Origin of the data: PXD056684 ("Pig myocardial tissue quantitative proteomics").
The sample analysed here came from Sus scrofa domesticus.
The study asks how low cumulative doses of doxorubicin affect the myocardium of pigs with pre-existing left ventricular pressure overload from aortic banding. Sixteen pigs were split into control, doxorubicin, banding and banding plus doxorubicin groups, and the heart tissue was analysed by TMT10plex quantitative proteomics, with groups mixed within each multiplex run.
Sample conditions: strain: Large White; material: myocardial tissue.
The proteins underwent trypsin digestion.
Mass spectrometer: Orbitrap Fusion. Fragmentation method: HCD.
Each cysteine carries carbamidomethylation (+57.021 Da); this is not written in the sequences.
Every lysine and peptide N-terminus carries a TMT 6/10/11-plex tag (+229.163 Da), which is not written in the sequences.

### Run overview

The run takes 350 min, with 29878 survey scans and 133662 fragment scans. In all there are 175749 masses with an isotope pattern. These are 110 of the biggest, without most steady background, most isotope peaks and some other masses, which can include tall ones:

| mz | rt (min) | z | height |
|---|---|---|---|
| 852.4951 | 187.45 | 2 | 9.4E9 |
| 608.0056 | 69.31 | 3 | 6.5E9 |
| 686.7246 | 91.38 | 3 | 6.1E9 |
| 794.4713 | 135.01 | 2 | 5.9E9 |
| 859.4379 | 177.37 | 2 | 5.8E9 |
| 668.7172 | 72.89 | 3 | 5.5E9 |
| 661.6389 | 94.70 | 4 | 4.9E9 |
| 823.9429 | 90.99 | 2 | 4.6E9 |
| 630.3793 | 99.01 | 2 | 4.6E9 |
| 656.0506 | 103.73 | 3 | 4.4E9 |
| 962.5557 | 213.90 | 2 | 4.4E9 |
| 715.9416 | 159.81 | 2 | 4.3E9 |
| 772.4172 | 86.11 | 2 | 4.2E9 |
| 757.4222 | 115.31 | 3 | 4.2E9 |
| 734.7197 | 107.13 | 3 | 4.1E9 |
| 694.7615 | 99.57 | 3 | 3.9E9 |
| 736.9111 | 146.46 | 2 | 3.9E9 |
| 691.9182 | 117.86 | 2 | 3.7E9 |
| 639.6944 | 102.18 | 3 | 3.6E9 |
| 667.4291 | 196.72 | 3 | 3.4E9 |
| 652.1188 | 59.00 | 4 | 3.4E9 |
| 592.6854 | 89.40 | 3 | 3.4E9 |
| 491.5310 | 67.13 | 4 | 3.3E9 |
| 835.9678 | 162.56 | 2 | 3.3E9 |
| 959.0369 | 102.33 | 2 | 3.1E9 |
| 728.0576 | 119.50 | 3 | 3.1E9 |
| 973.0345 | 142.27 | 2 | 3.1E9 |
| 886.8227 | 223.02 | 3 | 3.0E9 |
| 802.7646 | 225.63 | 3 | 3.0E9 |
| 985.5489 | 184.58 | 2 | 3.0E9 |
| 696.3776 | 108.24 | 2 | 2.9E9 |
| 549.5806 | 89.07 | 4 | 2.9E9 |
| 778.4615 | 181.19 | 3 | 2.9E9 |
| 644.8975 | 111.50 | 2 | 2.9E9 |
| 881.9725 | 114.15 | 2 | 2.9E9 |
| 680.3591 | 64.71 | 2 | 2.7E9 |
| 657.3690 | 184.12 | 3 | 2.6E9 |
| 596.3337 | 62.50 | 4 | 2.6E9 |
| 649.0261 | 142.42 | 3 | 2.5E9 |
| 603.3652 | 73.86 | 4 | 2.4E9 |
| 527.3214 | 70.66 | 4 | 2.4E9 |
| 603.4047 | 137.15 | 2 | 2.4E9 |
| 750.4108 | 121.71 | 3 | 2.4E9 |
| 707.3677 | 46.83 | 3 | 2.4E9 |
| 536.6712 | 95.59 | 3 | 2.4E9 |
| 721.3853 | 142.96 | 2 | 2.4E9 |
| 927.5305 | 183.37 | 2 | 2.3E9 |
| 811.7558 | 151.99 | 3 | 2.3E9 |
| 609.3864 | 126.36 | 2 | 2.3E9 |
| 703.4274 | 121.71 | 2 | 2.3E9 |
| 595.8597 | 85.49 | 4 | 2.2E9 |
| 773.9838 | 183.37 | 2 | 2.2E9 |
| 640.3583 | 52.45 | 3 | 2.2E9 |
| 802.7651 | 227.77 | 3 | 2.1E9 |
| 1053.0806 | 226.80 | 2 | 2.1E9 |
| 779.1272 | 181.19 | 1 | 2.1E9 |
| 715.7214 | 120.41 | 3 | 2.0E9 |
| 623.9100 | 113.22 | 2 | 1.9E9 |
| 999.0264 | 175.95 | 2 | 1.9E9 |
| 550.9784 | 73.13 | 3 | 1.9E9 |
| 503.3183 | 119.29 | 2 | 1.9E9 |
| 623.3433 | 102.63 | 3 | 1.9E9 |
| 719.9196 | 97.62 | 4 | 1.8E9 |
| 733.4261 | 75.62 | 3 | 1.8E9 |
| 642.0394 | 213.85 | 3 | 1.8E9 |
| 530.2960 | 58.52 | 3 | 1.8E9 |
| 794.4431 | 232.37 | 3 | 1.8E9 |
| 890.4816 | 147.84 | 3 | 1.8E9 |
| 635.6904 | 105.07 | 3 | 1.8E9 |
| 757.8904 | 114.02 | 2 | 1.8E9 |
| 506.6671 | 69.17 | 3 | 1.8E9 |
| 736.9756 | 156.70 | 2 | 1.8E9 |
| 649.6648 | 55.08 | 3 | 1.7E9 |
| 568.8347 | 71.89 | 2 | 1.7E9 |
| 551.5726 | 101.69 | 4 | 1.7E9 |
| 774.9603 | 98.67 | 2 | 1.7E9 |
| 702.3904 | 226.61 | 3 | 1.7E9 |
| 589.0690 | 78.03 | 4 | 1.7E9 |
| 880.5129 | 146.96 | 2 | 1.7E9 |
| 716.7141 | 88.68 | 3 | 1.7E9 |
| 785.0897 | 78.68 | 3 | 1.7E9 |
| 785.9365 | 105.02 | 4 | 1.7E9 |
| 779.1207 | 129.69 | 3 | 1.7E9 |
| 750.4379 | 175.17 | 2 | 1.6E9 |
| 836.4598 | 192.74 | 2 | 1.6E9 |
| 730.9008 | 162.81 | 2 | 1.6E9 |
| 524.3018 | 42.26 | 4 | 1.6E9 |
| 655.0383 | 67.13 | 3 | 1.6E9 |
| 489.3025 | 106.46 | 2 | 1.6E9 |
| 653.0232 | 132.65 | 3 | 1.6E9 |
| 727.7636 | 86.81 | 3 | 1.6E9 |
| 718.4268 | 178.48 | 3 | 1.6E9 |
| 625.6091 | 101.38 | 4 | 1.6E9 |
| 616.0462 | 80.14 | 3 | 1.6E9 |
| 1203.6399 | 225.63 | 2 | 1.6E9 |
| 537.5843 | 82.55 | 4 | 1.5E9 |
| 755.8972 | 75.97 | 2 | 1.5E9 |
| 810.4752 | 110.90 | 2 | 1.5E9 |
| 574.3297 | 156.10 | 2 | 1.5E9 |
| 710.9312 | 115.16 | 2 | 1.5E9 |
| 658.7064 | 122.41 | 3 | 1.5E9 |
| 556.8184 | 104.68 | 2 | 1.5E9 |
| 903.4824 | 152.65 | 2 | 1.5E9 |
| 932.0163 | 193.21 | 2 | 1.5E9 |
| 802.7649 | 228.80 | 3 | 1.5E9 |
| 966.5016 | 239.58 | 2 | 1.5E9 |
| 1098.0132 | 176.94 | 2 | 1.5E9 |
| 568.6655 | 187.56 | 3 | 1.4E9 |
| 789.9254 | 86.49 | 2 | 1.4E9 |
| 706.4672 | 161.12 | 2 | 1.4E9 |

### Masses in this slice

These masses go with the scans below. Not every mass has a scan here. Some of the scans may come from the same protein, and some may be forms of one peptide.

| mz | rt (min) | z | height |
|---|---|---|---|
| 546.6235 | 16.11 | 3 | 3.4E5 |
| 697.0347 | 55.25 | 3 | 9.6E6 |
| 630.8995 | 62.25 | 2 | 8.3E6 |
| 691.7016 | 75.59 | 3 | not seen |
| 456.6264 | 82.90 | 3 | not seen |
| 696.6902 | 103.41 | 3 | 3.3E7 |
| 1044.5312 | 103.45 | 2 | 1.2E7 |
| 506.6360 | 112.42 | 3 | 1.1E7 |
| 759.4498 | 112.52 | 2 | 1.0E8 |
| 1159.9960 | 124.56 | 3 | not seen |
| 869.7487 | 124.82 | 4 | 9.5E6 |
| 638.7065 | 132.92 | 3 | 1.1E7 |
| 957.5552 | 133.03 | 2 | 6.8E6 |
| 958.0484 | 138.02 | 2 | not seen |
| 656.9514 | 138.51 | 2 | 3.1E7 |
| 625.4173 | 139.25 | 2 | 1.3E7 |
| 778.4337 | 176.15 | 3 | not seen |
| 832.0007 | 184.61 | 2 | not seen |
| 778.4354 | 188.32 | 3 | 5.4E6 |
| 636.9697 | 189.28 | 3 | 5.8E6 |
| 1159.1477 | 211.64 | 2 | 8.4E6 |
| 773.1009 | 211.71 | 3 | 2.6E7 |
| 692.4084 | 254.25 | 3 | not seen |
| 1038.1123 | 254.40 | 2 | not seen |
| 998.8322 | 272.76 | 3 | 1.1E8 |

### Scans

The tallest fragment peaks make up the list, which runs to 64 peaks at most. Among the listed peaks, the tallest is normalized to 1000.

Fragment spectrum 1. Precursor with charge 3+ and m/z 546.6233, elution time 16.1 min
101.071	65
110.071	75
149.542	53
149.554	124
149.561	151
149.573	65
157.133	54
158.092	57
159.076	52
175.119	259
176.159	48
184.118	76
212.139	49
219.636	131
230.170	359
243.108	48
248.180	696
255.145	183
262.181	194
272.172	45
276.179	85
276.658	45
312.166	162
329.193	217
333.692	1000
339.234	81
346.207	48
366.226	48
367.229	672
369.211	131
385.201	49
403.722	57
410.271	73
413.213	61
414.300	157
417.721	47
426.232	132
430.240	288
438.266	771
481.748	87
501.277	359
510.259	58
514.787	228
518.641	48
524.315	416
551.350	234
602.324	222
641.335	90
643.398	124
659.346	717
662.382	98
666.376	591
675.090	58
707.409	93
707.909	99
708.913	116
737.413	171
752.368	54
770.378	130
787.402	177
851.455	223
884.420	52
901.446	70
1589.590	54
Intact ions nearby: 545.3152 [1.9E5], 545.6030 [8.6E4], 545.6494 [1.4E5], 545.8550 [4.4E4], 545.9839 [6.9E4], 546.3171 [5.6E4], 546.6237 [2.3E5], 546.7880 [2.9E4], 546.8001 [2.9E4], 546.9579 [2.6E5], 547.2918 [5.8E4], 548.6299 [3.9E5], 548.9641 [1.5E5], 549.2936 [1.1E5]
Assignment: HALDANQGTATGPR 99%
Source protein: Dihydrolipoamide acetyltransferase component of pyruvate dehydrogenase complex (A0A8D0UCV3)
Fragment matches:
m/z 101.071: Imm-Q
m/z 110.071: Imm-H
m/z 158.092: y1-NH3
m/z 159.076: int(GT)
m/z 175.119: y1
m/z 184.118: b1^2
m/z 219.636: b2^2
m/z 230.170: intact tag
m/z 243.108: int(NQ)
m/z 255.145: y2-NH3
m/z 272.172: y2
m/z 276.179: b3^2
m/z 312.166: y3-NH3
m/z 329.193: y3
m/z 333.692: b4^2
m/z 339.234: a1
m/z 367.229: b1
m/z 369.211: b5^2
m/z 385.201: y8-H2O^2
m/z 410.271: a2
m/z 413.213: y4-NH3
m/z 417.721: b6-NH3^2
m/z 426.232: b6^2
m/z 430.240: y4
m/z 438.266: b2
m/z 481.748: b7-NH3^2
m/z 501.277: y5
m/z 510.259: b8-NH3^2
m/z 551.350: b3
m/z 602.324: y6
m/z 641.335: y7-H2O
m/z 659.346: y7
m/z 666.376: b4
m/z 737.413: b5
m/z 770.378: y8-NH3
m/z 787.402: y8
m/z 851.455: b6
m/z 884.420: y9-NH3
m/z 901.446: y9

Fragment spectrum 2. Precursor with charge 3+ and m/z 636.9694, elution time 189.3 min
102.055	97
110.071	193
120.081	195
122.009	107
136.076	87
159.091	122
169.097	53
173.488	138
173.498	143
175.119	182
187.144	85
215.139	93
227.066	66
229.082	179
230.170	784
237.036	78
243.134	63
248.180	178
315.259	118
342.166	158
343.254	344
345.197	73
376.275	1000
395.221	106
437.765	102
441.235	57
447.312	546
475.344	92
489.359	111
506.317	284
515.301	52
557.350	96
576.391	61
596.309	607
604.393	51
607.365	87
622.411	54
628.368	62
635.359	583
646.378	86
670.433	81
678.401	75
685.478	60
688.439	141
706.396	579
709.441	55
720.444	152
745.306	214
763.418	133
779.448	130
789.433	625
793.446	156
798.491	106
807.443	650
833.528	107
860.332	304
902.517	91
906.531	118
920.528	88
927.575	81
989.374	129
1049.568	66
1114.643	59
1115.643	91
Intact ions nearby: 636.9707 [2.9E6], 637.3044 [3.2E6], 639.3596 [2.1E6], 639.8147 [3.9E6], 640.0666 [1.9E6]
Assignment: unknown

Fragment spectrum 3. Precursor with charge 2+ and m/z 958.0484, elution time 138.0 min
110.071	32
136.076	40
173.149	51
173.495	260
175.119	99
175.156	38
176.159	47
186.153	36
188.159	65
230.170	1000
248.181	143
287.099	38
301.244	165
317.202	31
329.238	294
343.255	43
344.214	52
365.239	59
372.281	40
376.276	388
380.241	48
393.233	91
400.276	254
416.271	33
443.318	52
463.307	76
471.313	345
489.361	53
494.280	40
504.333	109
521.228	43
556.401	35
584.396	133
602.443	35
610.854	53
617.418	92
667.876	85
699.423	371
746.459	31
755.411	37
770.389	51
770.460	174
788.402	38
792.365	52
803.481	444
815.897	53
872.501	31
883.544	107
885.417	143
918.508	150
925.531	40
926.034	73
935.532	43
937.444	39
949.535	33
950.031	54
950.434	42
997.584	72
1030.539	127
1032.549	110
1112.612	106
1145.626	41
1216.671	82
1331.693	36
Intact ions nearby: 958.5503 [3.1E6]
Assignment: VAAIDALNN(deam)GELQK 99%
Source protein: Suppression of tumorigenicity 13 (Colon carcinoma) (Hsp70 interacting protein) (ST13, A0A0B8RVG5)
Fragment matches:
m/z 230.170: intact tag
m/z 287.099: int(NN(deam)G)
m/z 301.244: a1
m/z 329.238: b1
m/z 372.281: a2
m/z 376.276: y1
m/z 400.276: b2
m/z 443.318: a3
m/z 471.313: b3
m/z 504.333: y2
m/z 556.401: a4
m/z 584.396: b4
m/z 617.418: y3
m/z 699.423: b5
m/z 746.459: y4
m/z 770.460: b6
m/z 803.481: y5
m/z 883.544: b7
m/z 918.508: y6
m/z 949.535: prec-NH3^2
m/z 950.031: prec-NH3^2 M+1
m/z 997.584: b8
m/z 1032.549: y7
m/z 1112.612: b9
m/z 1145.626: y8
m/z 1216.671: y9
m/z 1331.693: y10

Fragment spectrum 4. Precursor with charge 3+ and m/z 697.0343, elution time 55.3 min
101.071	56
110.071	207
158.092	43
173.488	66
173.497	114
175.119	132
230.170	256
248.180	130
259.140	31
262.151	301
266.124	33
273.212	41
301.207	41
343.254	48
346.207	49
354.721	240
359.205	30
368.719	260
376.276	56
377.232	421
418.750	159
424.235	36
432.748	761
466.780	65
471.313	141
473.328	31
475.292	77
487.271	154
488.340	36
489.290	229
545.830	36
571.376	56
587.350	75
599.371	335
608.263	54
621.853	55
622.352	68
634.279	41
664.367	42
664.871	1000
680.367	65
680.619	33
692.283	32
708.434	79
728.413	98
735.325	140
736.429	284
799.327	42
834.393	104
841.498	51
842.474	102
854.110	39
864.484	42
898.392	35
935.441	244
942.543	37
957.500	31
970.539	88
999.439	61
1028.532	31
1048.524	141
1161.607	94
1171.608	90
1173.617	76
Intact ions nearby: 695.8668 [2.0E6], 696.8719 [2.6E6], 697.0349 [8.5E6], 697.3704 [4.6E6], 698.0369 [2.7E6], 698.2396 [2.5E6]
Assignment: LQQHQLITVTM(ox)SSDSR 99%
Source protein: Dihydrolipoamide acetyltransferase component of pyruvate dehydrogenase complex (A0A8D0UCV3)
Fragment matches:
m/z 101.071: Imm-Q
m/z 110.071: Imm-H
m/z 158.092: y1-NH3
m/z 175.119: y1
m/z 230.170: intact tag
m/z 262.151: y2
m/z 343.254: b1
m/z 368.719: b4^2
m/z 424.235: b5-NH3^2
m/z 432.748: b5^2
m/z 471.313: b2
m/z 489.290: b6^2
m/z 545.830: b7^2
m/z 571.376: a3
m/z 587.350: b8-H2O^2
m/z 599.371: b3
m/z 634.279: y6-CH4SO
m/z 708.434: a4
m/z 735.325: y7-CH4SO
m/z 736.429: b4
m/z 799.327: y7
m/z 834.393: y8-CH4SO
m/z 864.484: b5
m/z 898.392: y8
m/z 935.441: y9-CH4SO
m/z 999.439: y9
m/z 1048.524: y10-CH4SO
m/z 1161.607: y11-CH4SO
Likely interfering peptide: AADLQLEM(ox)TR, charge 2, m/z 696.87; its peaks: b3 487.271, b5 728.413, b6 841.498, b7 970.539

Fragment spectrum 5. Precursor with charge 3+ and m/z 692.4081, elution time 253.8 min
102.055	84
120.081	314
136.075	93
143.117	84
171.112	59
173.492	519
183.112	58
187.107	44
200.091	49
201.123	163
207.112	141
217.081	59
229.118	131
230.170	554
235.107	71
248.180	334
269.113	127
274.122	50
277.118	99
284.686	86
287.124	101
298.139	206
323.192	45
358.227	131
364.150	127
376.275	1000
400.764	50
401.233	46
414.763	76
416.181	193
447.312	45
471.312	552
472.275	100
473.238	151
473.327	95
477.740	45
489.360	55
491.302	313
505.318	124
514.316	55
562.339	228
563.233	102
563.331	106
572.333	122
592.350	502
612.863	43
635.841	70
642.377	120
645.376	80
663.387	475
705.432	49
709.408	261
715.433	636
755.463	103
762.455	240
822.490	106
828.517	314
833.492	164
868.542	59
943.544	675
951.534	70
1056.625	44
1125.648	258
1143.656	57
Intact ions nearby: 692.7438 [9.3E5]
Assignment: QLPFIDISVAVATDK 99%
Source protein: Dihydrolipoamide acetyltransferase component of pyruvate dehydrogenase complex (A0A8D0UCV3)
Fragment matches:
m/z 120.081: Imm-F
m/z 143.117: int(VA-CO)
m/z 171.112: int(VA)
m/z 183.112: int(IS-H2O)
m/z 187.107: int(SV)
m/z 201.123: int(IS)
m/z 217.081: int(TD)
m/z 229.118: int(ID)
m/z 230.170: intact tag
m/z 323.192: y4-H2O^2
m/z 358.227: b1
m/z 376.275: y1
m/z 471.312: b2
m/z 473.238: int(PFID)
m/z 491.302: y2
m/z 592.350: y3
m/z 645.376: y4-H2O
m/z 663.387: y4
m/z 715.433: b4
m/z 762.455: y5
m/z 828.517: b5
m/z 833.492: y6
m/z 943.544: b6
m/z 1056.625: b7
m/z 1125.648: b8-H2O
m/z 1143.656: b8

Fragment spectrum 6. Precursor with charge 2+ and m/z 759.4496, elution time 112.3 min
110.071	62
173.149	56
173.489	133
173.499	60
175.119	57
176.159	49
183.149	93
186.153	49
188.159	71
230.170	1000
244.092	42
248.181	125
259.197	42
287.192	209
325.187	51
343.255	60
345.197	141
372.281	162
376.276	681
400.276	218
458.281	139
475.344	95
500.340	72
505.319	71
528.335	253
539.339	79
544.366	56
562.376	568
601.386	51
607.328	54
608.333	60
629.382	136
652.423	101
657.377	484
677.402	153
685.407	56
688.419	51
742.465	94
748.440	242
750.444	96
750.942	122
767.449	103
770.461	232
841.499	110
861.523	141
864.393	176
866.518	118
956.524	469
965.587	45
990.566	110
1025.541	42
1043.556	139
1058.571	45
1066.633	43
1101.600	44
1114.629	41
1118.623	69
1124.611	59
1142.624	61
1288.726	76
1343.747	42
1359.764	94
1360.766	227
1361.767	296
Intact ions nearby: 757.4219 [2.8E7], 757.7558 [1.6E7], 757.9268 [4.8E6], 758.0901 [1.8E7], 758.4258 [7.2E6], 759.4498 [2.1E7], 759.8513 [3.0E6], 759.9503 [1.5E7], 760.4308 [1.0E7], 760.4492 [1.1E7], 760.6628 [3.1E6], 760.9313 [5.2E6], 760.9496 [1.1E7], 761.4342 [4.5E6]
Assignment: GLQEIADSVK 99%
Source protein: Dihydrolipoamide acetyltransferase component of pyruvate dehydrogenase complex (A0A8D0UCV3)
Fragment matches:
m/z 230.170: intact tag
m/z 259.197: a1
m/z 287.192: b1
m/z 372.281: a2
m/z 376.276: y1
m/z 400.276: b2
m/z 475.344: y2
m/z 500.340: a3
m/z 528.335: b3
m/z 544.366: y3-H2O
m/z 562.376: y3
m/z 629.382: a4
m/z 657.377: b4
m/z 677.402: y4
m/z 742.465: a5
m/z 748.440: y5
m/z 750.444: prec-H2O^2
m/z 750.942: prec-NH3^2
m/z 770.461: b5
m/z 841.499: b6
m/z 861.523: y6
m/z 956.524: b7
m/z 990.566: y7
m/z 1025.541: b8-H2O
m/z 1043.556: b8
m/z 1101.600: y8-NH3
m/z 1114.629: a9
m/z 1118.623: y8
m/z 1124.611: b9-H2O
m/z 1142.624: b9

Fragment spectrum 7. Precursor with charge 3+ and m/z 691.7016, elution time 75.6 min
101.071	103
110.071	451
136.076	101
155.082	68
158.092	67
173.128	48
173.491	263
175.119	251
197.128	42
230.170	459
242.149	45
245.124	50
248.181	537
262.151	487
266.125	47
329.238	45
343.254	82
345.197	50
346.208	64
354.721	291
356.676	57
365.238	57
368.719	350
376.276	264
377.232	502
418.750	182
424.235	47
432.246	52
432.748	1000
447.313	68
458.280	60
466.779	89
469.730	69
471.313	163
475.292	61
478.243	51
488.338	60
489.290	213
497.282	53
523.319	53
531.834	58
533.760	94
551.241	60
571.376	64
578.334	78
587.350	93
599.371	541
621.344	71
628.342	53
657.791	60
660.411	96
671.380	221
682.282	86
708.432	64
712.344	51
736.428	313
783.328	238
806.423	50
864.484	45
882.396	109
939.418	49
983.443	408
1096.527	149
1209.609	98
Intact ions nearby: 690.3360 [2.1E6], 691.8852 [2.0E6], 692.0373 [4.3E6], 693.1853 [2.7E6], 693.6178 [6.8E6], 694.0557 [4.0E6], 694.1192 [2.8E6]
Against scan 4, this peptide measures about 16.00 Da lighter. Recurring here: that scan's b3, b4, b4^2, b5, b5^2, b6^2, y1 and y2. Moved by the same mass: scan 4's y7 to 783.328, y8 to 882.396, y9 to 983.443.
Assignment: LQQHQLITVTMSSDSR 99%
Source protein: Dihydrolipoamide acetyltransferase component of pyruvate dehydrogenase complex (A0A8D0UCV3)
Fragment matches:
m/z 101.071: Imm-Q
m/z 110.071: Imm-H
m/z 158.092: y1-NH3
m/z 175.119: y1
m/z 230.170: intact tag
m/z 242.149: int(QL)
m/z 245.124: y2-NH3
m/z 262.151: y2
m/z 266.125: int(QH)
m/z 343.254: b1
m/z 368.719: b4^2
m/z 424.235: b5-NH3^2
m/z 432.748: b5^2
m/z 471.313: b2
m/z 489.290: b6^2
m/z 551.241: y5
m/z 571.376: a3
m/z 587.350: b8-H2O^2
m/z 599.371: b3
m/z 682.282: y6
m/z 708.432: a4
m/z 736.428: b4
m/z 783.328: y7
m/z 864.484: b5
m/z 882.396: y8
m/z 983.443: y9
m/z 1096.527: y10
m/z 1209.609: y11

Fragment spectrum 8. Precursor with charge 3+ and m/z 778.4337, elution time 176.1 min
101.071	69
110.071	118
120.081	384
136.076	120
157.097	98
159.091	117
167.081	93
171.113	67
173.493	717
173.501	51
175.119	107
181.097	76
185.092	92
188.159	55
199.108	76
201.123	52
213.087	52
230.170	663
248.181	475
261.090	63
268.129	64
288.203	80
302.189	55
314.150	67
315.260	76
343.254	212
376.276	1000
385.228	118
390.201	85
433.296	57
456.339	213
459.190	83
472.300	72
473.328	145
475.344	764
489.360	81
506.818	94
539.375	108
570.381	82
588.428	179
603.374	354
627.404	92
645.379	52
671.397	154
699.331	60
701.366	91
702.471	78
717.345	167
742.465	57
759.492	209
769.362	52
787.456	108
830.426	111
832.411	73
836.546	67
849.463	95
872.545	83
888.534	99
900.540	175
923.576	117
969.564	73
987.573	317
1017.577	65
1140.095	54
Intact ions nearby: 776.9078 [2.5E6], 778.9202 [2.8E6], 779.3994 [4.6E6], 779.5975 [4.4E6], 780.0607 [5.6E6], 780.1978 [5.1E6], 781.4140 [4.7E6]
Assignment: ILM(ox)PSLSPTMEEGNIVK 99%
Source protein: Dihydrolipoamide acetyltransferase component of pyruvate dehydrogenase complex (A0A8D0UCV3)
Fragment matches:
m/z 230.170: intact tag
m/z 315.260: a1
m/z 343.254: b1
m/z 376.276: y1
m/z 456.339: b2
m/z 459.190: int(PTME)
m/z 475.344: y2
m/z 539.375: b3-CH4SO
m/z 588.428: y3
m/z 603.374: b3
m/z 702.471: y4
m/z 742.465: y5-NH3
m/z 759.492: y5
m/z 787.456: b5
m/z 836.546: b6-CH4SO
m/z 872.545: a6
m/z 888.534: y6
m/z 900.540: b6
m/z 923.576: b7-CH4SO
m/z 969.564: b7-H2O
m/z 987.573: b7
m/z 1017.577: y7

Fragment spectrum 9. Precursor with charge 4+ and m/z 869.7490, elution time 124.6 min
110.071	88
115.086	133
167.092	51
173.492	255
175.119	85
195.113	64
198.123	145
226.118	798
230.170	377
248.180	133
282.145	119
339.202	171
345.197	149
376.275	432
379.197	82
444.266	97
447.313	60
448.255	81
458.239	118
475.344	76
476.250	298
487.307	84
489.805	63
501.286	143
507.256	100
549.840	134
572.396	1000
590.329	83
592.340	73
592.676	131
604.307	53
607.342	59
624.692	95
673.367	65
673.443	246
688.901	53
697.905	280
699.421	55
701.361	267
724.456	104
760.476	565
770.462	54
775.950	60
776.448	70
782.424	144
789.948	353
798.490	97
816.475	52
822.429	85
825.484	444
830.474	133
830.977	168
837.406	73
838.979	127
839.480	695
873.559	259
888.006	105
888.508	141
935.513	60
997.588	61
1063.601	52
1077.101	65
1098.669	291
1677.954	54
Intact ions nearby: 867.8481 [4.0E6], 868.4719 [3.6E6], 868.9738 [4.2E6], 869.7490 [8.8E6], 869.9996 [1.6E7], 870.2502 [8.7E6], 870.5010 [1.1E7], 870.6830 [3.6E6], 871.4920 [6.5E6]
Assignment: DVGPPSPASKPSVPPPPSPQPQISTPVK 99%
Source protein: Dihydrolipoamide acetyltransferase component of pyruvate dehydrogenase complex (A0A8D0UCV3)
Fragment matches:
m/z 195.113: int(PP)
m/z 198.123: int(PQ-CO)
m/z 226.118: int(PQ)
m/z 230.170: intact tag
m/z 282.145: int(PPS)
m/z 339.202: int(PQI)
m/z 345.197: b1
m/z 376.275: y1
m/z 379.197: int(PPSP)
m/z 444.266: b2
m/z 475.344: y2
m/z 476.250: int(PPPPS)
m/z 501.286: b3
m/z 507.256: int(PPSPQ)
m/z 549.840: y8^2
m/z 572.396: y3
m/z 604.307: int(PPPSPQ)
m/z 673.443: y4
m/z 688.901: b10-H2O^2
m/z 697.905: b10^2
m/z 760.476: y5
m/z 782.424: b6
m/z 789.948: b12^2
m/z 830.474: b13-H2O^2
m/z 830.977: b13-H2O^2 M+1
m/z 839.480: b13^2
m/z 873.559: y6
m/z 888.006: b14^2
m/z 888.508: b14^2 M+1
m/z 1077.101: b18^2
m/z 1098.669: y8
m/z 1677.954: b13

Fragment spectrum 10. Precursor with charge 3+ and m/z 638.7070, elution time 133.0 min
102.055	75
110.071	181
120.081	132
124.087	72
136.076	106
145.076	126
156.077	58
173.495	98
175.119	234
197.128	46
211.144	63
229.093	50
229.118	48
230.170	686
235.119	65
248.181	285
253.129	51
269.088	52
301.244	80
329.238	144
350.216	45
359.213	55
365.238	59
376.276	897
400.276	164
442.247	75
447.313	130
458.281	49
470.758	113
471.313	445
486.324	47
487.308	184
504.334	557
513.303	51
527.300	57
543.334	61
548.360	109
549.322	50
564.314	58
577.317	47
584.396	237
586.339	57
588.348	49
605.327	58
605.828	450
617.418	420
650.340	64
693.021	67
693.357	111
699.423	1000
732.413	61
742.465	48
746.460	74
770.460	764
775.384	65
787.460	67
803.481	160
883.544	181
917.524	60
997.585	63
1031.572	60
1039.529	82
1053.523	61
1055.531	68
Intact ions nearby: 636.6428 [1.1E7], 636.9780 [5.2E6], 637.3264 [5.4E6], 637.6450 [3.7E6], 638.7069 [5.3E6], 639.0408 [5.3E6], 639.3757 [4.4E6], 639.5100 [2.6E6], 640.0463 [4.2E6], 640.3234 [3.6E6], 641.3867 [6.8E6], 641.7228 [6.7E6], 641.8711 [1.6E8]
Compared with scan 3, the neutral mass is about 0.98 Da lighter. The peaks in common include that scan's b6, b7, b8, y1, y2, y3, y4 and y5. Moved by the same mass: scan 3's y6 to 917.524, y7 to 1031.572.
Assignment: VAAIDALNNGELQK 99%
Source protein: Suppression of tumorigenicity 13 (Colon carcinoma) (Hsp70 interacting protein) (ST13, A0A0B8RVG5)
Fragment matches:
m/z 102.055: Imm-E
m/z 229.093: int(NN)
m/z 229.118: int(ID)
m/z 230.170: intact tag
m/z 301.244: a1
m/z 329.238: b1
m/z 376.276: y1
m/z 400.276: b2
m/z 471.313: b3
m/z 486.324: y2-H2O
m/z 487.308: y2-NH3
m/z 504.334: y2
m/z 564.314: y8-NH3^2
m/z 584.396: b4
m/z 617.418: y3
m/z 699.423: b5
m/z 742.465: a6
m/z 746.460: y4
m/z 770.460: b6
m/z 803.481: y5
m/z 883.544: b7
m/z 917.524: y6
m/z 997.585: b8
m/z 1031.572: y7

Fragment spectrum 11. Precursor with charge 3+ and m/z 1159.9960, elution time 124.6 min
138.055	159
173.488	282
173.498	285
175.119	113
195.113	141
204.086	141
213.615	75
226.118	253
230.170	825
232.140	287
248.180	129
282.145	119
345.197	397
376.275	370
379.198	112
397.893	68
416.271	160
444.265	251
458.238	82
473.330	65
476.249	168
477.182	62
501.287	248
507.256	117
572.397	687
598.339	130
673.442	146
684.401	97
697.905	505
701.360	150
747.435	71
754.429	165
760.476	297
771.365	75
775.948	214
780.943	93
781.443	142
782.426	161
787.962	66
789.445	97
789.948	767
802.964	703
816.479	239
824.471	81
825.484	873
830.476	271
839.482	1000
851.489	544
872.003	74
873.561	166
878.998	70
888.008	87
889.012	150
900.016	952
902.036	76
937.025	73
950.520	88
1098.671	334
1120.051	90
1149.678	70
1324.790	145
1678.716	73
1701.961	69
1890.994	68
Assignment: DVGPPSPASKPSVPPPPSPQPQISTPVK as its M+2 isotope 99%
Source protein: Dihydrolipoamide acetyltransferase component of pyruvate dehydrogenase complex (A0A8D0UCV3)
Fragment matches:
m/z 195.113: int(PP)
m/z 226.118: int(PQ)
m/z 230.170: intact tag
m/z 282.145: int(PPS)
m/z 345.197: b1
m/z 376.275: y1
m/z 379.198: int(PPSP)
m/z 416.271: a2
m/z 444.265: b2
m/z 476.249: int(PPPPS)
m/z 501.287: b3
m/z 507.256: int(PPSPQ)
m/z 572.397: y3
m/z 598.339: b4
m/z 673.442: y4
m/z 697.905: b10^2
m/z 754.429: a6
m/z 760.476: y5
m/z 780.943: b12-H2O^2
m/z 781.443: b12-H2O^2 M+1
m/z 782.426: b6
m/z 789.948: b12^2
m/z 802.964: y13^2
m/z 830.476: b13-H2O^2
m/z 839.482: b13^2
m/z 851.489: y14^2
m/z 873.561: y6
m/z 878.998: b14-H2O^2
m/z 888.008: b14^2
m/z 900.016: y15^2
m/z 950.520: b8
m/z 1098.671: y8
m/z 1701.961: y14

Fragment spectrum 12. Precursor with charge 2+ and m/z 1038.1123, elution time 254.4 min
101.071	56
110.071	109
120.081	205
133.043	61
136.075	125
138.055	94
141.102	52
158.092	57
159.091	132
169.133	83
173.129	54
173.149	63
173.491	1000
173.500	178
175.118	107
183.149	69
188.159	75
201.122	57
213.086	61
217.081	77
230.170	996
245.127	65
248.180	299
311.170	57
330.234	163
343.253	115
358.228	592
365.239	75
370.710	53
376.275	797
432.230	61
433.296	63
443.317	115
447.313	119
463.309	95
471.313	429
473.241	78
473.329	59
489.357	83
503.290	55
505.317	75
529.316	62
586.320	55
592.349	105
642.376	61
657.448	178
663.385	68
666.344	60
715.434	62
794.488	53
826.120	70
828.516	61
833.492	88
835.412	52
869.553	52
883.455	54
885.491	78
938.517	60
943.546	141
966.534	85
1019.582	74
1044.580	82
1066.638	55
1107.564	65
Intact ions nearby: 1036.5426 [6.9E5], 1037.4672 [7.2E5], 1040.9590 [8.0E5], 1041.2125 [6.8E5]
Same neutral mass as scan 5, at another charge. The peaks in common include scan 5's b2, b4, b5, b6, y1, y3, y4 and y6.
Assignment: QLPFIDISVAVATDK 99%
Source protein: Dihydrolipoamide acetyltransferase component of pyruvate dehydrogenase complex (A0A8D0UCV3)
Fragment matches:
m/z 101.071: Imm-Q
m/z 120.081: Imm-F
m/z 230.170: intact tag
m/z 330.234: a1
m/z 358.228: b1
m/z 376.275: y1
m/z 443.317: a2
m/z 471.313: b2
m/z 473.241: int(PFID)
m/z 586.320: int(PFIDI)
m/z 592.349: y3
m/z 663.385: y4
m/z 715.434: b4
m/z 828.516: b5
m/z 833.492: y6
m/z 943.546: b6

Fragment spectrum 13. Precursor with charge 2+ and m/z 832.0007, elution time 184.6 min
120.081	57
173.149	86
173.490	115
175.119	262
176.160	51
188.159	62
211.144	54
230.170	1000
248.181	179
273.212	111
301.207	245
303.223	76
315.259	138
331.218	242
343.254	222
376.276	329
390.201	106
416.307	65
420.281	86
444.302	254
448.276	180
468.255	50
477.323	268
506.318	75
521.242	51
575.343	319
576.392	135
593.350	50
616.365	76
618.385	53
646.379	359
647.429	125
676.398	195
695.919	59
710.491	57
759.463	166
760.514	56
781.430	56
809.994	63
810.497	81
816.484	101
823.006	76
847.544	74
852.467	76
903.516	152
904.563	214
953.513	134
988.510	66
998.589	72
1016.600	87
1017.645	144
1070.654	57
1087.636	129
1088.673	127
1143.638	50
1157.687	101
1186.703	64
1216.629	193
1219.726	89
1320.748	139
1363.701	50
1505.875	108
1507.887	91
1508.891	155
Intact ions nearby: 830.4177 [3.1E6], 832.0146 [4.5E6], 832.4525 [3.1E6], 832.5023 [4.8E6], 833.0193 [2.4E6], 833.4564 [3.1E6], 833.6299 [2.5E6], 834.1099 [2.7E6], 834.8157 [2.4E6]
Assignment: LYSTSATPLVLLR 99%
Source protein: Ubiquinone biosynthesis monooxygenase COQ6, mitochondrial (COQ6, A0A4X1TJ42)
Fragment matches:
m/z 175.119: y1
m/z 230.170: intact tag
m/z 315.259: a1
m/z 343.254: b1
m/z 506.318: b2
m/z 575.343: b3-H2O
m/z 593.350: b3
m/z 710.491: y6
m/z 781.430: b5
m/z 823.006: prec-H2O^2
m/z 852.467: b6
m/z 953.513: b7
m/z 1070.654: y10
m/z 1157.687: y11
m/z 1320.748: y12
Likely interfering peptide: TLMALGSLAVTK, charge 2, m/z 832.01; its peaks: y1 376.276, b2 444.302, y2 477.323, y3 576.392, b4 646.379, y4 647.429, b5 759.463, y5 760.514, b6 816.484, y6 847.544, b7 903.516, y7 904.563, b8 1016.600, y8 1017.645, b9 1087.636, b10 1186.703, y10 1219.726

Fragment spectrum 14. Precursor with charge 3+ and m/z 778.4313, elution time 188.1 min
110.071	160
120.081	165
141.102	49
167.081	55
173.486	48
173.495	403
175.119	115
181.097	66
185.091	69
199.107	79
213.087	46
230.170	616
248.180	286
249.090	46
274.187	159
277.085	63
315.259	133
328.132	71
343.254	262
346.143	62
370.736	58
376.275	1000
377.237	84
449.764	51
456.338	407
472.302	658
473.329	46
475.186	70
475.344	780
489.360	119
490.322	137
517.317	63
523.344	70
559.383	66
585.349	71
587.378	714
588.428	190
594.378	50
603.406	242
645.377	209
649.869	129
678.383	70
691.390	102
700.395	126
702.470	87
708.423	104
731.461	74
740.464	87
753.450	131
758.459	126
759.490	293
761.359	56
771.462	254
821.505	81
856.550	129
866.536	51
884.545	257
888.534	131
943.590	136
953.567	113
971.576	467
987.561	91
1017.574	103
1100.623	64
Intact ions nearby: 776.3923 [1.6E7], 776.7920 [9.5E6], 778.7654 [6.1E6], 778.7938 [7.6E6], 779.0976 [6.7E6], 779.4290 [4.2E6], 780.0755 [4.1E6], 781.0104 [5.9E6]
Same precursor as scan 8, but 12 min later. A modification may sit on another residue here, which would move the fragments between the two sites. The peaks in common include that scan's b2, y1, y2, y3, y4, y5, y6 and y7.
Assignment: ILMPSLSPTM(ox)EEGNIVK 99%
Source protein: Dihydrolipoamide acetyltransferase component of pyruvate dehydrogenase complex (A0A8D0UCV3)
Fragment matches:
m/z 167.081: int(PS-H2O)
m/z 181.097: int(PT-H2O)
m/z 185.091: int(PS)
m/z 199.107: int(PT)
m/z 230.170: intact tag
m/z 249.090: int(TM(ox))
m/z 277.085: int(M(ox)E)
m/z 315.259: a1
m/z 328.132: int(PTM(ox)-H2O)
m/z 343.254: b1
m/z 346.143: int(PTM(ox))
m/z 376.275: y1
m/z 456.338: b2
m/z 475.186: int(PTM(ox)E)
m/z 475.344: y2
m/z 559.383: a3
m/z 587.378: b3
m/z 588.428: y3
m/z 702.470: y4
m/z 753.450: b5-H2O
m/z 759.490: y5
m/z 771.462: b5
m/z 856.550: a6
m/z 866.536: b6-H2O
m/z 884.545: b6
m/z 888.534: y6
m/z 953.567: b7-H2O
m/z 971.576: b7
m/z 1017.574: y7
Likely interfering peptide: LKGADPEETILNAFK, charge 3, m/z 778.46; its peaks: y2 523.344, y3 594.378, y4 708.423, y5 821.505, b5 943.590

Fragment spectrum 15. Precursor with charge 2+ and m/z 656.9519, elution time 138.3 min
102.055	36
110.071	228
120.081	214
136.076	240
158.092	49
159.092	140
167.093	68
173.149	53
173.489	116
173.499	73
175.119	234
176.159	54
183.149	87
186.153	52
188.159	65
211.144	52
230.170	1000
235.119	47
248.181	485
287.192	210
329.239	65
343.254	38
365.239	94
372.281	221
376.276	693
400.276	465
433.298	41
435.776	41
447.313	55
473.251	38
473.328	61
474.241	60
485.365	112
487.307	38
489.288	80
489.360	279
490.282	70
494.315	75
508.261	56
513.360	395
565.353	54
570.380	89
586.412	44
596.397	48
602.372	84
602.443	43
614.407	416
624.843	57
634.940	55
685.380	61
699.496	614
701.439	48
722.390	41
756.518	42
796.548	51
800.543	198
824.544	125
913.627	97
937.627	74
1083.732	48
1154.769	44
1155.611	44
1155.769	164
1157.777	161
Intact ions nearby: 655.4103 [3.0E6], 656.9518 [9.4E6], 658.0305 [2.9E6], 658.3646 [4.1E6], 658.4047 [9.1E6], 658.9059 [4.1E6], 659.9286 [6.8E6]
Assignment: GLITPIIK 99%
Source protein: Dihydrolipoamide acetyltransferase component of pyruvate dehydrogenase complex (A0A8D0UCV3)
Fragment matches:
m/z 183.149: int(PI-CO)
m/z 211.144: int(PI)
m/z 230.170: intact tag
m/z 287.192: b1
m/z 372.281: a2
m/z 376.276: y1
m/z 400.276: b2
m/z 485.365: a3
m/z 489.360: y2
m/z 513.360: b3
m/z 586.412: a4
m/z 596.397: b4-H2O
m/z 602.443: y3
m/z 614.407: b4
m/z 699.496: y4
m/z 796.548: a6
m/z 800.543: y5
m/z 824.544: b6
m/z 913.627: y6
m/z 937.627: b7

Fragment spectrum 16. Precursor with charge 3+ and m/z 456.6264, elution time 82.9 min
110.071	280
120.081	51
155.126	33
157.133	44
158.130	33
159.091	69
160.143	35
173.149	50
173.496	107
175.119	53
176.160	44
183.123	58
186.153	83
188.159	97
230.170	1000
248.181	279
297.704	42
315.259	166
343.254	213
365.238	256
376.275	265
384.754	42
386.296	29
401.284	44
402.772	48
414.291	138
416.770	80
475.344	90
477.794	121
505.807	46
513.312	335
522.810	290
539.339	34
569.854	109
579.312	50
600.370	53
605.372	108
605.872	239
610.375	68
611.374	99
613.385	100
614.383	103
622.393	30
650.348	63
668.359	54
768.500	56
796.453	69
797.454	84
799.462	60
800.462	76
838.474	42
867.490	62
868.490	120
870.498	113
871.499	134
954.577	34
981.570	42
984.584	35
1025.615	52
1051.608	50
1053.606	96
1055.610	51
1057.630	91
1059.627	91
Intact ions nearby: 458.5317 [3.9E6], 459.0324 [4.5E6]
Assignment: IAEHRRK 70%
Source protein: Suppression of tumorigenicity 13 (Colon carcinoma) (Hsp70 interacting protein) (ST13, A0A0B8RVG5), if the peptide is right
Fragment matches:
m/z 110.071: Imm-H
m/z 230.170: intact tag
m/z 315.259: a1
m/z 343.254: b1
m/z 376.275: y1
m/z 386.296: a2
m/z 414.291: b2
m/z 477.794: y5^2
m/z 513.312: y6^2
m/z 579.312: int(EHRR)
m/z 954.577: y5
m/z 1025.615: y6

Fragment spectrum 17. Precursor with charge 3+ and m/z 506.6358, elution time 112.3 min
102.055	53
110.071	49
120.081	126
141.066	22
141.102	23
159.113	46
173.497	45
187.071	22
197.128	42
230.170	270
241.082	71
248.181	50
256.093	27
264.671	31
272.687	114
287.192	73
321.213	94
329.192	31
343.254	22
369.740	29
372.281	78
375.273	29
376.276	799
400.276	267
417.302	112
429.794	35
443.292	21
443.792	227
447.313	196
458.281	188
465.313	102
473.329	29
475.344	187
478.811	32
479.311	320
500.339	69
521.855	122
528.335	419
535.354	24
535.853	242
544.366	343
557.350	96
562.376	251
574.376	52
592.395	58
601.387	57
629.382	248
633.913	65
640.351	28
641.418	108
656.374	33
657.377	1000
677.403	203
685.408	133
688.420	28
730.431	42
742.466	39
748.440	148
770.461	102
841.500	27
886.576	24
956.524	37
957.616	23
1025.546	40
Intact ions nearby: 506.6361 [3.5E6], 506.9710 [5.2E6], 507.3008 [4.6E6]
Same neutral mass as scan 6, at another charge and at about the same time. The peaks in common include that scan's b5, b6, b7, y1, y2, y3, y4 and y5.
Assignment: GLQEIADSVK 99%
Source protein: Dihydrolipoamide acetyltransferase component of pyruvate dehydrogenase complex (A0A8D0UCV3)
Fragment matches:
m/z 102.055: Imm-E
m/z 187.071: int(AD)
m/z 230.170: intact tag
m/z 272.687: y3-H2O^2
m/z 287.192: b1
m/z 372.281: a2
m/z 376.276: y1
m/z 400.276: b2
m/z 475.344: y2
m/z 500.339: a3
m/z 528.335: b3
m/z 544.366: y3-H2O
m/z 562.376: y3
m/z 629.382: a4
m/z 640.351: b4-NH3
m/z 657.377: b4
m/z 677.403: y4
m/z 730.431: y5-H2O
m/z 742.466: a5
m/z 748.440: y5
m/z 770.461: b5
m/z 841.500: b6
m/z 956.524: b7
m/z 1025.546: b8-H2O

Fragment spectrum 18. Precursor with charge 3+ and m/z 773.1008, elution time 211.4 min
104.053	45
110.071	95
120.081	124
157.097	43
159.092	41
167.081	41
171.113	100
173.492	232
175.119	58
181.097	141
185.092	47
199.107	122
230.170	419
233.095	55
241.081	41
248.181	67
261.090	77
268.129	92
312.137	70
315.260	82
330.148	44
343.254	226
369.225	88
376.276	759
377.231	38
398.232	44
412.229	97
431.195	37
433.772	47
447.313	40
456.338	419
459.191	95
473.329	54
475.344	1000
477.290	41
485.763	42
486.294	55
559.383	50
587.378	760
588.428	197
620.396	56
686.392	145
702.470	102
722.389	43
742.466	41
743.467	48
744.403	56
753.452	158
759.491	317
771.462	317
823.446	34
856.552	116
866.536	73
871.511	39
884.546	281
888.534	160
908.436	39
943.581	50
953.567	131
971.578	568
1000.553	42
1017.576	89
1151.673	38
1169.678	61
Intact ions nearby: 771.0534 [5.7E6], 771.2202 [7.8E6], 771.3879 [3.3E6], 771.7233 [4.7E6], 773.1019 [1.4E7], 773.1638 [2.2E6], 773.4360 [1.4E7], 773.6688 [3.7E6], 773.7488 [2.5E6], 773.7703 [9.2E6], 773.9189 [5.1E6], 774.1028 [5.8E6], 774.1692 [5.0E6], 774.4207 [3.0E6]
Against scan 14, this peptide measures about 15.99 Da lighter. Shared peaks include scan 14's b7, y1, y2, y3, y4, y5, y6 and y7.
Assignment: ILMPSLSPTMEEGNIVK 99%
Source protein: Dihydrolipoamide acetyltransferase component of pyruvate dehydrogenase complex (A0A8D0UCV3)
Fragment matches:
m/z 104.053: Imm-M
m/z 157.097: int(PS-CO)
m/z 167.081: int(PS-H2O)
m/z 171.113: int(PT-CO)
m/z 181.097: int(PT-H2O)
m/z 185.092: int(PS)
m/z 199.107: int(PT)
m/z 230.170: intact tag
m/z 233.095: int(TM)
m/z 261.090: int(ME)
m/z 312.137: int(PTM-H2O)
m/z 315.260: a1
m/z 330.148: int(PTM)
m/z 343.254: b1
m/z 376.276: y1
m/z 456.338: b2
m/z 459.191: int(PTME)
m/z 475.344: y2
m/z 559.383: a3
m/z 587.378: b3
m/z 588.428: y3
m/z 702.470: y4
m/z 742.466: y5-NH3
m/z 743.467: a5
m/z 753.452: b5-H2O
m/z 759.491: y5
m/z 771.462: b5
m/z 856.552: a6
m/z 866.536: b6-H2O
m/z 871.511: y6-NH3
m/z 884.546: b6
m/z 888.534: y6
m/z 943.581: a7
m/z 953.567: b7-H2O
m/z 971.578: b7
m/z 1000.553: y7-NH3
m/z 1017.576: y7
m/z 1151.673: b9-H2O
m/z 1169.678: b9

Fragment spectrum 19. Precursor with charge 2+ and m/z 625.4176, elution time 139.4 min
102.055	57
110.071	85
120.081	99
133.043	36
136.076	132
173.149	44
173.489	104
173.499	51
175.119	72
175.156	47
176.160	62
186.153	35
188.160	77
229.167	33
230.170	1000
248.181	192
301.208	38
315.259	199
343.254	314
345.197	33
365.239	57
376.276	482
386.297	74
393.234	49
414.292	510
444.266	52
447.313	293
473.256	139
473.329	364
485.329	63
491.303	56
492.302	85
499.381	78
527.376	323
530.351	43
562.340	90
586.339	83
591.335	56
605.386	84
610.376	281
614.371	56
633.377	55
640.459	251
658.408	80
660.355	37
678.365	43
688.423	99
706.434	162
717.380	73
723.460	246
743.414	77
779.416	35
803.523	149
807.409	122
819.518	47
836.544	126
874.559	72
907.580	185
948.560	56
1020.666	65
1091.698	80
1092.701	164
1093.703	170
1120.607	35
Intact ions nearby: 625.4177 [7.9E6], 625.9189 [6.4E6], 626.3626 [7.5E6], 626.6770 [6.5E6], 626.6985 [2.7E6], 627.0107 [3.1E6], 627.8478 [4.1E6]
Assignment: LAILYAK 99%
Source protein: Suppression of tumorigenicity 13 (Colon carcinoma) (Hsp70 interacting protein) (ST13, A0A0B8RVG5)
Fragment matches:
m/z 136.076: Imm-Y
m/z 230.170: intact tag
m/z 315.259: a1
m/z 343.254: b1
m/z 376.276: y1
m/z 386.297: a2
m/z 414.292: b2
m/z 447.313: y2
m/z 499.381: a3
m/z 527.376: b3
m/z 610.376: y3
m/z 640.459: b4
m/z 706.434: y4-NH3
m/z 723.460: y4
m/z 803.523: b5
m/z 819.518: y5-NH3
m/z 836.544: y5
m/z 874.559: b6
m/z 907.580: y6

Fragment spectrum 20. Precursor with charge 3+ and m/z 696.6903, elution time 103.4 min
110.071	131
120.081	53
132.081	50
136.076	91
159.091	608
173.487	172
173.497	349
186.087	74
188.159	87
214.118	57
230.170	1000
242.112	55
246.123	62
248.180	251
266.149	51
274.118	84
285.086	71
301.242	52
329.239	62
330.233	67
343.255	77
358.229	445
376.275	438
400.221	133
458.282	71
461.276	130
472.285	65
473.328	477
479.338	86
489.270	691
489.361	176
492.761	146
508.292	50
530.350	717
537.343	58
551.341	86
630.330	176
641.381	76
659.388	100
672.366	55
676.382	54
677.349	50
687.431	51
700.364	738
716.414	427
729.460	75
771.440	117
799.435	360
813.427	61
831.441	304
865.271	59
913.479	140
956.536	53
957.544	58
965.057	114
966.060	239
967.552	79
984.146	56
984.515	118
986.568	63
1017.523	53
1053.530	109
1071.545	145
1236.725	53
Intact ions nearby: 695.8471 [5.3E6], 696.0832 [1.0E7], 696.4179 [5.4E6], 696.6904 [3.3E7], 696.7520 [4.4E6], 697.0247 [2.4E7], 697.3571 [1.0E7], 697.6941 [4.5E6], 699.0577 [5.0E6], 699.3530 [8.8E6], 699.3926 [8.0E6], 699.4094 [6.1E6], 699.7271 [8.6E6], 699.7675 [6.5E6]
Assignment: QMPNVNASWDGEGPK 99%
Source protein: Dihydrolipoamide acetyltransferase component of pyruvate dehydrogenase complex (A0A8D0UCV3)
Fragment matches:
m/z 159.091: Imm-W
m/z 186.087: int(NA)
m/z 214.118: int(NV)
m/z 230.170: intact tag
m/z 246.123: int(SW-CO)
m/z 274.118: int(SW)
m/z 330.233: a1
m/z 358.229: b1
m/z 376.275: y1
m/z 461.276: a2
m/z 473.328: y2
m/z 489.270: b2
m/z 530.350: y3
m/z 641.381: y4-H2O
m/z 659.388: y4
m/z 672.366: a4
m/z 700.364: b4
m/z 716.414: y5
m/z 771.440: a5
m/z 799.435: b5
m/z 813.427: y6-H2O
m/z 831.441: y6
m/z 913.479: b6
m/z 984.515: b7
m/z 1017.523: y7
m/z 1053.530: b8-H2O
m/z 1071.545: b8

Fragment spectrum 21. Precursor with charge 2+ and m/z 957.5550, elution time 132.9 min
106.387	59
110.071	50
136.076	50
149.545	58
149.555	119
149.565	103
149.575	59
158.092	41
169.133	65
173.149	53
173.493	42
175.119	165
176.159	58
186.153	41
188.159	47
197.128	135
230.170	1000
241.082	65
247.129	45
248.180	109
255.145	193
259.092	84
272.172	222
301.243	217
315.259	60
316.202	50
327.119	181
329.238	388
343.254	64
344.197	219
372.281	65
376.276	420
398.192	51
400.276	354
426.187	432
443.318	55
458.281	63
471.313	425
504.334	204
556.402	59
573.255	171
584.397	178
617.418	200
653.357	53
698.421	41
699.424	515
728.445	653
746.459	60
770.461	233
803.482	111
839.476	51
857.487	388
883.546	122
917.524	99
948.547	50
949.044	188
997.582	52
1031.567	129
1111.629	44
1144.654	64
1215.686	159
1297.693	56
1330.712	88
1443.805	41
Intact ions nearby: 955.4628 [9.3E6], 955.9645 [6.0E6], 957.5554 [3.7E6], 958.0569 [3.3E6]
The same neutral mass as scan 10, at another charge and at about the same time. Recurring here: that scan's b8, y1, y2, y3, y4, y5, y6 and y7.
Assignment: VAAIDALNNGELQK 99%
Source protein: Suppression of tumorigenicity 13 (Colon carcinoma) (Hsp70 interacting protein) (ST13, A0A0B8RVG5)
Fragment matches:
m/z 230.170: intact tag
m/z 301.243: a1
m/z 329.238: b1
m/z 372.281: a2
m/z 376.276: y1
m/z 400.276: b2
m/z 443.318: a3
m/z 471.313: b3
m/z 504.334: y2
m/z 556.402: a4
m/z 584.397: b4
m/z 617.418: y3
m/z 699.424: b5
m/z 728.445: y4-H2O
m/z 746.459: y4
m/z 770.461: b6
m/z 803.482: y5
m/z 883.546: b7
m/z 917.524: y6
m/z 948.547: prec-H2O^2
m/z 949.044: prec-NH3^2
m/z 997.582: b8
m/z 1031.567: y7
m/z 1111.629: b9
m/z 1144.654: y8
m/z 1215.686: y9
m/z 1297.693: b11
m/z 1330.712: y10
m/z 1443.805: y11

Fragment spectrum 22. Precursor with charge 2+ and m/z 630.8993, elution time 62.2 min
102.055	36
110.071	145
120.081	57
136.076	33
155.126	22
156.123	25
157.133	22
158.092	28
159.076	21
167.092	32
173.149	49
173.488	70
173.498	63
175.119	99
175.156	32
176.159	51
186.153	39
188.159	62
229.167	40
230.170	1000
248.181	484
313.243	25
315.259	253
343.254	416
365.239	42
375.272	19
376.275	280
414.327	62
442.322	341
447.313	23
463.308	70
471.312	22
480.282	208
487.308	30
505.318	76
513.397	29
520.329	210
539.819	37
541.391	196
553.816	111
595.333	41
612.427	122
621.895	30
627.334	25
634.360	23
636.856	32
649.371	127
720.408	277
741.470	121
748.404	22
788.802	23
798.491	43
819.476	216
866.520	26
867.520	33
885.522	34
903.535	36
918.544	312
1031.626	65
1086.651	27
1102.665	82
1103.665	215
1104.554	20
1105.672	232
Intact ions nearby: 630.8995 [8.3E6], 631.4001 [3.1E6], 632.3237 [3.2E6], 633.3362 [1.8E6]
Assignment: IVVAEGSK 99%
Source protein: Dihydrolipoamide acetyltransferase component of pyruvate dehydrogenase complex (A0A8D0UCV3)
Fragment matches:
m/z 102.055: Imm-E
m/z 230.170: intact tag
m/z 315.259: a1
m/z 343.254: b1
m/z 376.275: y1
m/z 414.327: a2
m/z 442.322: b2
m/z 463.308: y2
m/z 513.397: a3
m/z 520.329: y3
m/z 541.391: b3
m/z 612.427: b4
m/z 621.895: prec-H2O^2
m/z 649.371: y4
m/z 720.408: y5
m/z 741.470: b5
m/z 798.491: b6
m/z 819.476: y6
m/z 867.520: b7-H2O
m/z 885.522: b7
m/z 918.544: y7

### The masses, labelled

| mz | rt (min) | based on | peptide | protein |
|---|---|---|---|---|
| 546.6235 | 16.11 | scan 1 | HALDANQGTATGPR | Dihydrolipoamide acetyltransferase component of pyruvate dehydrogenase complex (A0A8D0UCV3) |
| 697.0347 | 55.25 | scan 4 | LQQHQLITVTM(ox)SSDSR | Dihydrolipoamide acetyltransferase component of pyruvate dehydrogenase complex (A0A8D0UCV3) |
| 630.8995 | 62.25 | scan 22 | IVVAEGSK | Dihydrolipoamide acetyltransferase component of pyruvate dehydrogenase complex (A0A8D0UCV3) |
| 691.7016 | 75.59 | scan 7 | LQQHQLITVTMSSDSR | Dihydrolipoamide acetyltransferase component of pyruvate dehydrogenase complex (A0A8D0UCV3) |
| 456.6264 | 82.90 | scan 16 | IAEHRRK (uncertain) | ST13, if the peptide is right |
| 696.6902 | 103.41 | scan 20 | QMPNVNASWDGEGPK | Dihydrolipoamide acetyltransferase component of pyruvate dehydrogenase complex (A0A8D0UCV3) |
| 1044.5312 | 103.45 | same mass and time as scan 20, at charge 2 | QMPNVNASWDGEGPK | Dihydrolipoamide acetyltransferase component of pyruvate dehydrogenase complex (A0A8D0UCV3) |
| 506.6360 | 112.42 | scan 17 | GLQEIADSVK | Dihydrolipoamide acetyltransferase component of pyruvate dehydrogenase complex (A0A8D0UCV3) |
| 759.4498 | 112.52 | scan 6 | GLQEIADSVK | Dihydrolipoamide acetyltransferase component of pyruvate dehydrogenase complex (A0A8D0UCV3) |
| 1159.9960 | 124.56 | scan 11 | DVGPPSPASKPSVPPPPSPQPQISTPVK as its M+2 isotope | Dihydrolipoamide acetyltransferase component of pyruvate dehydrogenase complex (A0A8D0UCV3) |
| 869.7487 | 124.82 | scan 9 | DVGPPSPASKPSVPPPPSPQPQISTPVK | Dihydrolipoamide acetyltransferase component of pyruvate dehydrogenase complex (A0A8D0UCV3) |
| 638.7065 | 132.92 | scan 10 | VAAIDALNNGELQK | ST13 |
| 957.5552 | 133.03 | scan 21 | VAAIDALNNGELQK | ST13 |
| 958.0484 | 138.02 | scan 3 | VAAIDALNN(deam)GELQK | ST13 |
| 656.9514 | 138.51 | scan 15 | GLITPIIK | Dihydrolipoamide acetyltransferase component of pyruvate dehydrogenase complex (A0A8D0UCV3) |
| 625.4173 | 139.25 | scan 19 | LAILYAK | ST13 |
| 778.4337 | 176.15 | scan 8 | ILM(ox)PSLSPTMEEGNIVK | Dihydrolipoamide acetyltransferase component of pyruvate dehydrogenase complex (A0A8D0UCV3) |
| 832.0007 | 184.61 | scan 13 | LYSTSATPLVLLR | COQ6 |
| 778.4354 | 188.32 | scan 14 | ILMPSLSPTM(ox)EEGNIVK | Dihydrolipoamide acetyltransferase component of pyruvate dehydrogenase complex (A0A8D0UCV3) |
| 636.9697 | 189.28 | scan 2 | unlabelled | - |
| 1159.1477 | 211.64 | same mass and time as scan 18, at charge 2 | ILMPSLSPTMEEGNIVK | Dihydrolipoamide acetyltransferase component of pyruvate dehydrogenase complex (A0A8D0UCV3) |
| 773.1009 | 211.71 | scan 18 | ILMPSLSPTMEEGNIVK | Dihydrolipoamide acetyltransferase component of pyruvate dehydrogenase complex (A0A8D0UCV3) |
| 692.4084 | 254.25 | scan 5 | QLPFIDISVAVATDK | Dihydrolipoamide acetyltransferase component of pyruvate dehydrogenase complex (A0A8D0UCV3) |
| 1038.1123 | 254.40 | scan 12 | QLPFIDISVAVATDK | Dihydrolipoamide acetyltransferase component of pyruvate dehydrogenase complex (A0A8D0UCV3) |
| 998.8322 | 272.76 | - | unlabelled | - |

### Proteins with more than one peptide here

- Scans 1, 4, 5, 6, 7, 8, 9, 11, 12, 14, 15, 17, 18, 20 and 22: 9 peptides of Dihydrolipoamide acetyltransferase component of pyruvate dehydrogenase complex (A0A8D0UCV3). These scans cover residues 57-73, 111-118, 144-171, 194-207, 341-378, 384-393 and 460-475 of its 500 residues.
- Scans 3, 10, 19 and 21: 2 peptides of Suppression of tumorigenicity 13 (Colon carcinoma) (Hsp70 interacting protein) (ST13, A0A0B8RVG5). These scans cover residues 119-132 and 147-153 of its 369 residues. Scan 16 may belong here too.